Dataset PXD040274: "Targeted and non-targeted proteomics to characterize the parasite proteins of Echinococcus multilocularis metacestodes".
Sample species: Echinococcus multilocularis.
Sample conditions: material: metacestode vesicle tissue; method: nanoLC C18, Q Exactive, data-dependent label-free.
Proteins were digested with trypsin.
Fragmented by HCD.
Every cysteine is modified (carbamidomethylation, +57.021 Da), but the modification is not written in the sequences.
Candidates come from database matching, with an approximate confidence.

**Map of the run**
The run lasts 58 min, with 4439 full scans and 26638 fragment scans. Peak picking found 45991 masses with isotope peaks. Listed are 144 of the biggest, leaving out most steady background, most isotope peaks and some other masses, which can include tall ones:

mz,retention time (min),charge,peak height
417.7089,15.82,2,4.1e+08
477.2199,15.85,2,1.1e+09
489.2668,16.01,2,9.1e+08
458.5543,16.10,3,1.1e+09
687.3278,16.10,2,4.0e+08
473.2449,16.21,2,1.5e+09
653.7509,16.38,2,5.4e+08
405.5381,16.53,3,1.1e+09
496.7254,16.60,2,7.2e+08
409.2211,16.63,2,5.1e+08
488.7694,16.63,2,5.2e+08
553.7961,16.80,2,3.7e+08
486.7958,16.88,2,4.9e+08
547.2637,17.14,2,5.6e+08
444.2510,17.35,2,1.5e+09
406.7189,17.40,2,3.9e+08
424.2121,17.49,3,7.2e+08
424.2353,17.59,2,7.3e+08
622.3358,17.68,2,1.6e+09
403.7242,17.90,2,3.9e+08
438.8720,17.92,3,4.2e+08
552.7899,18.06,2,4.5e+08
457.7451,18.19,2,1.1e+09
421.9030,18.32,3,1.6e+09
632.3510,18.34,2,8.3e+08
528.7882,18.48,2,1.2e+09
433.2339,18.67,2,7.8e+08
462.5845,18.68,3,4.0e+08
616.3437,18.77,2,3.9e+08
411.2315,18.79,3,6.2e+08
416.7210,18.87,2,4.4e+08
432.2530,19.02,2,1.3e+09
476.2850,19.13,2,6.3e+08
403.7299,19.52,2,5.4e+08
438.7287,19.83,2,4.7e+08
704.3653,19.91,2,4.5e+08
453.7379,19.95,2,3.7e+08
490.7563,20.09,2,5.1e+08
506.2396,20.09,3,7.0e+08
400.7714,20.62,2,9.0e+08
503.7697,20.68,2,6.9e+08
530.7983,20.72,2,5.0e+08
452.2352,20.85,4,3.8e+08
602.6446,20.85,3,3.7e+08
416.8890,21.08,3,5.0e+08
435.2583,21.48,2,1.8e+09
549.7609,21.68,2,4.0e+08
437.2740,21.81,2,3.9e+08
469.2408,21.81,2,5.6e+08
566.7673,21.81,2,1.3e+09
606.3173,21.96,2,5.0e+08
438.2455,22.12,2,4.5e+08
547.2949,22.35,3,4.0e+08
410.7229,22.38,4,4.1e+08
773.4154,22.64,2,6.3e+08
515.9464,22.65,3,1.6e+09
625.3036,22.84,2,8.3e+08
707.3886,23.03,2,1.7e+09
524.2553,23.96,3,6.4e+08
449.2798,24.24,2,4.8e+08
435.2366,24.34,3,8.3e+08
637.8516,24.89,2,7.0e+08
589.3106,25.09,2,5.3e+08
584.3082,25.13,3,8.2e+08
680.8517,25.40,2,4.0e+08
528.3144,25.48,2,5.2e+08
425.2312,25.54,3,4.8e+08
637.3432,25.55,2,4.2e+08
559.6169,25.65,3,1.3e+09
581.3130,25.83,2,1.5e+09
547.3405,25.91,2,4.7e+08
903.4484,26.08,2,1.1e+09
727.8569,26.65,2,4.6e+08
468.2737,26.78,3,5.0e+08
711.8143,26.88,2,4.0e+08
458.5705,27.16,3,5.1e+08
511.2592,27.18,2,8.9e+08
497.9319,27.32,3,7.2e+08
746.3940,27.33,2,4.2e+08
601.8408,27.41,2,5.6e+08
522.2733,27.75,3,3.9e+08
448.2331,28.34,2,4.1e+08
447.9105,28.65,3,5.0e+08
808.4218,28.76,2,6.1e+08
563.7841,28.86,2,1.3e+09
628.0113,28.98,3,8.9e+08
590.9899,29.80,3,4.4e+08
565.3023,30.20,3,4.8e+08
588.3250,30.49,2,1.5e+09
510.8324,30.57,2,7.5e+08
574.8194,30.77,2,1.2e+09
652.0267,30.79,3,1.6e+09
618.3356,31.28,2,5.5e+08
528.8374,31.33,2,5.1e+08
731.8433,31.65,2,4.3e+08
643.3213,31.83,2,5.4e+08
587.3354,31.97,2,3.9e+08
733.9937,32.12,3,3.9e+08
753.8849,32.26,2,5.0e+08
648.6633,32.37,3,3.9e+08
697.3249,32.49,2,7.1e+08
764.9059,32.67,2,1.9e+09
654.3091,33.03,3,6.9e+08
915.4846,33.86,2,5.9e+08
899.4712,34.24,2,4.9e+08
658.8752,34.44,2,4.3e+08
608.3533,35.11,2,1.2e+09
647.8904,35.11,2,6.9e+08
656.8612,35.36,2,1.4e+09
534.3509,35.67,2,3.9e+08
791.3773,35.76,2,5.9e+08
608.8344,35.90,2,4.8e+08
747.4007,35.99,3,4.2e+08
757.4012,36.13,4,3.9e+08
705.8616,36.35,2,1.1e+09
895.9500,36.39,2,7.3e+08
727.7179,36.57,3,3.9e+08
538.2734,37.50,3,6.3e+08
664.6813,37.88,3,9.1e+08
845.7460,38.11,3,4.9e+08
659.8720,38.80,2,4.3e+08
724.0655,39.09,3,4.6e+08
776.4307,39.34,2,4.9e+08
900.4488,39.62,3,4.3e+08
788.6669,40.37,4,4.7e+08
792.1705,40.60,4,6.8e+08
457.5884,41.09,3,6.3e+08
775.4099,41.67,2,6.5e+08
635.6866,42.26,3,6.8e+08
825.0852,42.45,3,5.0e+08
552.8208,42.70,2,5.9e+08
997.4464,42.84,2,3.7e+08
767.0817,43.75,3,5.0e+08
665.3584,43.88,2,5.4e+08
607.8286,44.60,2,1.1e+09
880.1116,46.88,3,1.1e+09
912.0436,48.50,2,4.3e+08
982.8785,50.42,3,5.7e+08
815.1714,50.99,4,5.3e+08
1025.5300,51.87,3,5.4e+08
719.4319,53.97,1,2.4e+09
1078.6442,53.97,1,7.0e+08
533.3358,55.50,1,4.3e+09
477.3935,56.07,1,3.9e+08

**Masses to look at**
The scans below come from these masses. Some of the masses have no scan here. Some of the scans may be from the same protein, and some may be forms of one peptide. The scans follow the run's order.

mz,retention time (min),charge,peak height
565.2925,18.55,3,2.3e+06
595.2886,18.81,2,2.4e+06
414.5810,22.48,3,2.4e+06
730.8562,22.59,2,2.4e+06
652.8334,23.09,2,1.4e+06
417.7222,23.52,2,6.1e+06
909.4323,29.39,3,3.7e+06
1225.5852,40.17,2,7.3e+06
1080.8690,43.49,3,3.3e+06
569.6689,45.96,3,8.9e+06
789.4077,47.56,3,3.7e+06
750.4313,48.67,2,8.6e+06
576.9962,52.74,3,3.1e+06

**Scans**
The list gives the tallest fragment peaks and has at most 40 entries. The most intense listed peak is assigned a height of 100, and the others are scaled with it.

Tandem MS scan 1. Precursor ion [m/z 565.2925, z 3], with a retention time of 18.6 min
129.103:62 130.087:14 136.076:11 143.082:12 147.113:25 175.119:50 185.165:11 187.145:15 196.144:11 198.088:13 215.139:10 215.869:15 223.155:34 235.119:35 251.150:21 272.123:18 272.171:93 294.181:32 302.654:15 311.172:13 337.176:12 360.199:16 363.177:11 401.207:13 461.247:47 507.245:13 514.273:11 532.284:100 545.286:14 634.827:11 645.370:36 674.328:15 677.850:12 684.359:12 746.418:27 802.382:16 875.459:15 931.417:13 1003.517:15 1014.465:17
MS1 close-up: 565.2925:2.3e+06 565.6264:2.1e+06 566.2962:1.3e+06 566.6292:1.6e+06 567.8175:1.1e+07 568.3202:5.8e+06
Annotation: y1 at 175.119, y3 at 360.199, y4 at 461.247, y5 at 532.284, y6 at 645.370, y7 at 746.418, y8 at 875.459, y9 at 1003.517, y11²⁺ at 634.827, y5-H2O at 514.273, b2-H2O at 198.088, b3-H2O at 311.172, b5-H2O at 545.286, b6-NH3 at 674.328, b6-H2O²⁺ at 337.176, b7-NH3 at 802.382, b7-H2O²⁺ at 401.207, int(TI-CO) at 187.145, int(TI) at 215.139, int(PH) at 235.119, int(PHQ) at 363.177
Sequences that fit: {"QSLPHQQETIATANR": 0.99}
Source protein: Talin 2 (EmuJ_001166200, A0A068XTY4)

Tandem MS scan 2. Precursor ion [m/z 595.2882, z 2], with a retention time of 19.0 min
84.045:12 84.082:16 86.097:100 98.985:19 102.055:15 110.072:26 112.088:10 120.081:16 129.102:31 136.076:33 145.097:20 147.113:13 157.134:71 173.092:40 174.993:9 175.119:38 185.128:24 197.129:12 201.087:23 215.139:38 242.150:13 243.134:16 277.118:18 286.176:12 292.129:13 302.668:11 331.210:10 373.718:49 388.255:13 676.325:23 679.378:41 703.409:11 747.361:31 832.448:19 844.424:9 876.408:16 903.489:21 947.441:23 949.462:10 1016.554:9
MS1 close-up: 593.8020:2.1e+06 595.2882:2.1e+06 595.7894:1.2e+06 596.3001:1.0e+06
Annotation: y1 at 175.119, y3 at 331.210, y6 at 676.325, y7 at 747.361, y8 at 876.408, y9 at 947.441, b2 at 243.134, a1 at 102.055, a2 at 215.139, a3 at 286.176, E-H2O immonium at 84.045, L/I immonium at 86.097, R-NH3 immonium at 112.088
Sequences that fit: {"ELAEASEEVGR": 0.99}
Source protein: Talin 2 (EmuJ_001166200, A0A068XTY4)

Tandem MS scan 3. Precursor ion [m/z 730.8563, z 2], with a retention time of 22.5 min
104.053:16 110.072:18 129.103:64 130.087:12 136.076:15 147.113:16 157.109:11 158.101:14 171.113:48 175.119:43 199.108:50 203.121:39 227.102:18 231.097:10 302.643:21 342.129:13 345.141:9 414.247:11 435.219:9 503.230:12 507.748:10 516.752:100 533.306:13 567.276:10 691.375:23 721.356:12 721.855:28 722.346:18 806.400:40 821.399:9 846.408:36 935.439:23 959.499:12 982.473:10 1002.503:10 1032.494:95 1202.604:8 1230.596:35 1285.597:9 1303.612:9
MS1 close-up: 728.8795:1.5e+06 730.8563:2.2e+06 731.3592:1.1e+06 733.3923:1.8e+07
Annotation: y1 at 175.119, y5 at 533.306, y7 at 691.375, y8 at 806.400, y9 at 935.439, y10 at 1032.494, y10²⁺ at 516.752, y11²⁺ at 567.276, y12 at 1230.596, y1-H2O at 157.109, y4-H2O at 414.247, y10-H2O²⁺ at 507.748, a2 at 203.121, p-H2O²⁺ at 721.855, p-NH3²⁺ at 722.346, int(PT-CO) at 171.113, int(PT) at 199.108, int(PE) at 227.102, int(PED) at 342.129, M immonium at 104.053
Sequences that fit: {"MVPTPEDSATASVR": 0.99}
Source protein: Talin 2 (EmuJ_001166200, A0A068XTY4)

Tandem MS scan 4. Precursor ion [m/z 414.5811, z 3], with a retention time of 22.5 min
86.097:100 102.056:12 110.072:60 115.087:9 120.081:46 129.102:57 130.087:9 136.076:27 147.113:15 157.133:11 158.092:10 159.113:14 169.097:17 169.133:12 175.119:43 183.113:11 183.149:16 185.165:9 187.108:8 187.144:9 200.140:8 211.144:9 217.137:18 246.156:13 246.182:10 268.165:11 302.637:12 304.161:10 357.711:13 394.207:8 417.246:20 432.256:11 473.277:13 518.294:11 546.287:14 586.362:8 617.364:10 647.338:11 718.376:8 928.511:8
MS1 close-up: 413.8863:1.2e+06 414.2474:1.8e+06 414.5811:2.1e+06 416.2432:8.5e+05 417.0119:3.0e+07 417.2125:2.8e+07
Annotation: y1 at 175.119, y2 at 304.161, y3 at 417.246, y4 at 546.287, y5 at 647.338, y6 at 718.376, y8 at 928.511, y1-NH3 at 158.092, a2 at 157.133, L/I immonium at 86.097, E immonium at 102.056
Sequences that fit: {"LAKPLATELER as its M+1 isotope": 0.99}
Source protein: Talin 2 (EmuJ_001166200, A0A068XTY4)

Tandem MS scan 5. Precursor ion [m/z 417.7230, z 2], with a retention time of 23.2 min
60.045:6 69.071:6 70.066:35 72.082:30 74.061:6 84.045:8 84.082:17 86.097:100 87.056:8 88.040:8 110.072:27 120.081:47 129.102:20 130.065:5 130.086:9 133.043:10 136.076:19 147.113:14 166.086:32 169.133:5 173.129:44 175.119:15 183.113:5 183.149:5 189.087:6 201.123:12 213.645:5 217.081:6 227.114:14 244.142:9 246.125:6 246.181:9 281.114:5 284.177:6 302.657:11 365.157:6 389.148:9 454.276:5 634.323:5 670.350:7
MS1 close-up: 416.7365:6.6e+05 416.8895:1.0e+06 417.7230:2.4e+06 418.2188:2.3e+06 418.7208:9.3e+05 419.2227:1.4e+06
Annotation: y1 at 147.113, y2 at 246.181, y5 at 634.323, b2 at 201.123, y1-H2O at 129.102, y1-NH3 at 130.086, b2-H2O at 183.113, a1 at 60.045, a2 at 173.129, int(CID) at 389.148, V immonium at 72.082, K-NH3 immonium at 84.082, L/I immonium at 86.097, D immonium at 88.040, C(cam) immonium at 133.043
Sequences that fit: {"SLCIDVK": 0.98}
Source protein: Talin 2 (EmuJ_001166200, A0A068XTY4)

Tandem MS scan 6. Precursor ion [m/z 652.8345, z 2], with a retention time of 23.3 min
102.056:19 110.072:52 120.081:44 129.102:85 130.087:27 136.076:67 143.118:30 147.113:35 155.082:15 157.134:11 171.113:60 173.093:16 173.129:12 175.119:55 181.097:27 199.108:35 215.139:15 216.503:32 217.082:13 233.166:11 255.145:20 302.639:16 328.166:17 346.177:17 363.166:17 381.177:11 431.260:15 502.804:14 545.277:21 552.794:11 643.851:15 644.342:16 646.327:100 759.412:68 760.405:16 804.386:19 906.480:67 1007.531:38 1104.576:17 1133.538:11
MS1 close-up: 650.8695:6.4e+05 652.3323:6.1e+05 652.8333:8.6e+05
Annotation: y1 at 175.119, y4 at 545.277, y5 at 646.327, y6 at 759.412, y7 at 906.480, y8 at 1007.531, y9 at 1104.576, y9²⁺ at 552.794, b4-H2O at 381.177, a1 at 102.056, a2 at 173.093, int(PTF-H2O) at 328.166, int(PTF) at 346.177, F immonium at 120.081
Sequences that fit: {"EAPTFITNQQR": 0.99}
Source protein: Talin 2 (EmuJ_001166200, A0A068XTY4)

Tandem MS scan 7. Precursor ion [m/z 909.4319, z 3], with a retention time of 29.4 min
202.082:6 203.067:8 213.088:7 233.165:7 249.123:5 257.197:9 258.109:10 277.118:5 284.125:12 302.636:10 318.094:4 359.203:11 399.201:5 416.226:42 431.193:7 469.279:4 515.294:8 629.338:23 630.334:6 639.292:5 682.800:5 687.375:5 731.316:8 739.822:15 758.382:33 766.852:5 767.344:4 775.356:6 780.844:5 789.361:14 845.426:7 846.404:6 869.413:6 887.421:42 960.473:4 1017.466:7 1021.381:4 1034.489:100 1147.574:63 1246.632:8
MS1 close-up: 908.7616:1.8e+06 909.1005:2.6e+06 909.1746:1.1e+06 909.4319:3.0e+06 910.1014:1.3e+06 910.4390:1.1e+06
Annotation: y3 at 359.203, y4 at 416.226, y5 at 515.294, y6 at 629.338, y7 at 758.382, y8 at 887.421, y9 at 1034.489, y10 at 1147.574, y11 at 1246.632, b2 at 257.197, b4 at 469.279, b6 at 687.375, b9 at 960.473, b12²⁺ at 639.292, b13²⁺ at 682.800, b14²⁺ at 739.822, b15²⁺ at 789.361, y4-NH3 at 399.201, y8-H2O at 869.413, y9-NH3 at 1017.466, b14-NH3²⁺ at 731.316, b15-NH3²⁺ at 780.844, int(SN) at 202.082, int(SD) at 203.067, int(PD) at 213.088, int(FE-CO) at 249.123, int(FE) at 277.118, int(PDA) at 284.125, int(DSD) at 318.094, int(PDAF) at 431.193
Sequences that fit: {"KKPDAFASDSDDSNVIFEENVGPSR as its M+2 isotope": 0.99}
Source protein: Talin 2 (EmuJ_001166200, A0A068XTY4)

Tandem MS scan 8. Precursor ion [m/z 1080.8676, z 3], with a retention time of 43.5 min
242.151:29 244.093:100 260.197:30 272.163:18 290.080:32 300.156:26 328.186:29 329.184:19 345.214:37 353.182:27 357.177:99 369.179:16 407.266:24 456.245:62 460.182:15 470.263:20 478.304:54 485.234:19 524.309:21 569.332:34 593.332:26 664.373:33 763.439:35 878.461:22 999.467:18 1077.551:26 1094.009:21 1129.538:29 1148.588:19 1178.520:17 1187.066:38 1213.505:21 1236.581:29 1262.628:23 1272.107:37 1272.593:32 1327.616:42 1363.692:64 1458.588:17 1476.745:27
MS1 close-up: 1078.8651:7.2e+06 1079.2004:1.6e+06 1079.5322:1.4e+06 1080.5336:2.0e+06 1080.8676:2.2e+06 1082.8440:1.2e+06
Annotation: y2 at 260.197, y3 at 407.266, y4 at 478.304, y5 at 593.332, y6 at 664.373, y7 at 763.439, y8 at 878.461, y10 at 1077.551, y11 at 1148.588, y12 at 1262.628, y13 at 1363.692, y14 at 1476.745, y21²⁺ at 1094.009, y22²⁺ at 1129.538, y23²⁺ at 1187.066, y24²⁺ at 1236.581, y25²⁺ at 1272.107, b3 at 328.186, b4 at 456.245, b5 at 569.332, y19-NH3²⁺ at 999.467, y23-NH3²⁺ at 1178.520, y26-NH3²⁺ at 1327.616, int(QL) at 242.151, int(DQ) at 244.093, int(ITN) at 329.184, int(LDQ) at 357.177, int(LDQL) at 470.263, int(DQLQ) at 485.234
Sequences that fit: {"VLDQLQAVDAGDESQGHITNAAQDVADAFLK as its M+1 isotope": 0.99}
Source protein: Talin 2 (EmuJ_001166200, A0A068XTY4)

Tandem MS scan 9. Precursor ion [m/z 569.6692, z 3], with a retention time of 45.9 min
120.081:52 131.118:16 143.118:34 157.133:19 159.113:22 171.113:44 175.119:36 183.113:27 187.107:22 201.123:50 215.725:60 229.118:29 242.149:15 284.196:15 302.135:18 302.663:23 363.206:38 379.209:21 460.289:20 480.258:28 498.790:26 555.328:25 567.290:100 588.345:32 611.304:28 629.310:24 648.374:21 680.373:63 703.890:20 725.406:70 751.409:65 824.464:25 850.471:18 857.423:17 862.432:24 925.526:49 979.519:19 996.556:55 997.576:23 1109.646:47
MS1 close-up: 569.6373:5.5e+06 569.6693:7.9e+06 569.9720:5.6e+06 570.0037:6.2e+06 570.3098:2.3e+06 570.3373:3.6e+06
Annotation: y1 at 175.119, y4 at 460.289, y5 at 588.345, y6 at 725.406, y6²⁺ at 363.206, y7 at 824.464, y8 at 925.526, y9 at 996.556, y9²⁺ at 498.790, y10 at 1109.646, y10²⁺ at 555.328, y12²⁺ at 648.374, b2 at 171.113, b3 at 284.196, y9-NH3 at 979.519, y13-NH3²⁺ at 703.890, a2 at 143.118, int(SV-CO) at 159.113, int(TV-H2O) at 183.113, int(SV) at 187.107, int(TV) at 201.123, int(LQ) at 242.149
Sequences that fit: {"IGLQSVLATVHQLATR": 0.99}
Source protein: Talin 2 (EmuJ_001166200, A0A068XTY4)
Probable second peptide in the scan: EVVTEAVEVAISTGFR [z=3] - b2 at 229.118, y3 at 379.209, y4 at 480.258, y5 at 567.290, b6 at 629.310, y6 at 680.373, y7 at 751.409, b8 at 857.423

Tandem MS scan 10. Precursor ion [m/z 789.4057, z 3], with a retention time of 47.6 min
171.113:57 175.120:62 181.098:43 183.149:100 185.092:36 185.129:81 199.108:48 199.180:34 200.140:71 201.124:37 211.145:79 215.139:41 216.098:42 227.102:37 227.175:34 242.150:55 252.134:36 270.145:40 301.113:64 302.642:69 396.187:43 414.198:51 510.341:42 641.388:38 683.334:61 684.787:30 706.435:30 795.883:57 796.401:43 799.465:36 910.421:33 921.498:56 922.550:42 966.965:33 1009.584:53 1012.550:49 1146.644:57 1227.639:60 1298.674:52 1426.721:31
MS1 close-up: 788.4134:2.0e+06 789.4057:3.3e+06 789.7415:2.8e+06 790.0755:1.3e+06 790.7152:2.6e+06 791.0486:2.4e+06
Annotation: y4 at 510.341, y5 at 641.388, y8 at 1012.550, y10 at 1227.639, y11 at 1298.674, y12 at 1426.721, b5 at 414.198, b5-H2O at 396.187
Sequences that fit: {"GSPTAIANDIQASQEEIMHLLK": 0.90}
Source protein: Talin 2 (EmuJ_001166200, A0A068XTY4)

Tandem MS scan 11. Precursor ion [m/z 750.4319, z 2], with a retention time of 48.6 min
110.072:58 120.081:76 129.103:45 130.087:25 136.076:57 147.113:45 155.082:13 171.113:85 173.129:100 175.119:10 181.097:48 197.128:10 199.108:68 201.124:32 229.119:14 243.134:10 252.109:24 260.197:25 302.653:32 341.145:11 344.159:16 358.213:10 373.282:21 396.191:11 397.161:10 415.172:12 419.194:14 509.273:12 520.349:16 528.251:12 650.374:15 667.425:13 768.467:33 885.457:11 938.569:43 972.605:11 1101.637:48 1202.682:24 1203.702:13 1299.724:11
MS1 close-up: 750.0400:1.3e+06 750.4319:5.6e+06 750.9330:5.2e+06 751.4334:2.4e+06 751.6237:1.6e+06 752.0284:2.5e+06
Annotation: y1 at 147.113, y2 at 260.197, y3 at 373.282, y4 at 520.349, y5 at 667.425, y6 at 768.467, y8 at 938.569, y9 at 1101.637, y10 at 1202.682, y11 at 1299.724, y11²⁺ at 650.374, b2 at 201.124, y1-H2O at 129.103, y1-NH3 at 130.087, a2 at 173.129, int(GI) at 171.113, int(PT-H2O) at 181.097, int(PT) at 199.108, int(TFF) at 396.191, int(PTYG) at 419.194, int(ITFF) at 509.273, F immonium at 120.081, Y immonium at 136.076
Sequences that fit: {"SLPTYGITFFLIK": 0.99}
Source protein: Talin 2 (EmuJ_001166200, A0A068XTY4)

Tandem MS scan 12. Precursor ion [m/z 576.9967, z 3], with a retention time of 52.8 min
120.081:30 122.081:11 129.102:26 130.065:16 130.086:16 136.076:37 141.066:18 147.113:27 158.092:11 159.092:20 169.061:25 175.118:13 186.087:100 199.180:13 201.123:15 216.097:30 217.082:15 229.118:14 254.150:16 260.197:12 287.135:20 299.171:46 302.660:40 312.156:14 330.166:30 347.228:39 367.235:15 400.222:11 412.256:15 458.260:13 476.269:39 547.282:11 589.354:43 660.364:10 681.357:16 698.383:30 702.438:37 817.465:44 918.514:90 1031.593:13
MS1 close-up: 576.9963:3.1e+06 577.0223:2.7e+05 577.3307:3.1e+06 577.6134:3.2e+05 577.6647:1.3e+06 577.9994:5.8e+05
Annotation: y1 at 147.113, y2 at 260.197, y3 at 347.228, y4 at 476.269, y5 at 589.354, y6 at 702.438, y7 at 817.465, y8 at 918.514, y9 at 1031.593, b2 at 186.087, b3 at 299.171, b4 at 412.256, b7 at 698.383, y1-H2O at 129.102, y1-NH3 at 130.086, y4-H2O at 458.260, b2-NH3 at 169.061, b7-NH3 at 681.357, a2 at 158.092, int(LS) at 201.123, int(SQ) at 216.097, int(TD) at 217.082, int(DL) at 229.118, int(SQA) at 287.135, int(ITD-H2O) at 312.156, int(ITD) at 330.166
Sequences that fit: {"ANLLSQAITDLLESLK": 0.99}
Source protein: Talin 2 (EmuJ_001166200, A0A068XTY4)

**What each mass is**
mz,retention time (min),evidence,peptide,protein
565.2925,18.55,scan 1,QSLPHQQETIATANR,Talin 2 (A0A068XTY4)
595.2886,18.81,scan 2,ELAEASEEVGR,Talin 2 (A0A068XTY4)
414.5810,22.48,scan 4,LAKPLATELER as its M+1 isotope,Talin 2 (A0A068XTY4)
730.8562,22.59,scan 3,MVPTPEDSATASVR,Talin 2 (A0A068XTY4)
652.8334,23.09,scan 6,EAPTFITNQQR,Talin 2 (A0A068XTY4)
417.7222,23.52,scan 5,SLCIDVK,Talin 2 (A0A068XTY4)
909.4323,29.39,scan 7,KKPDAFASDSDDSNVIFEENVGPSR as its M+2 isotope,Talin 2 (A0A068XTY4)
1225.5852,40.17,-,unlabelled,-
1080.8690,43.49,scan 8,VLDQLQAVDAGDESQGHITNAAQDVADAFLK as its M+1 isotope,Talin 2 (A0A068XTY4)
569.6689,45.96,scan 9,IGLQSVLATVHQLATR,Talin 2 (A0A068XTY4)
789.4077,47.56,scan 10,GSPTAIANDIQASQEEIMHLLK,Talin 2 (A0A068XTY4)
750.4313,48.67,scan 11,SLPTYGITFFLIK,Talin 2 (A0A068XTY4)
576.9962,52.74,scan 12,ANLLSQAITDLLESLK,Talin 2 (A0A068XTY4)

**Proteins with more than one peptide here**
- Scans 1, 2, 3, 4, 5, 6, 7, 8, 9, 10, 11 and 12: 12 peptides of Talin 2 (EmuJ_001166200, A0A068XTY4). These scans cover residues 249-255, 297-309, 398-422, 627-657, 981-996, 1004-1018, 1460-1470, 1530-1540, 1732-1742, 2270-2291 and 2441-2470 of its 3006 residues.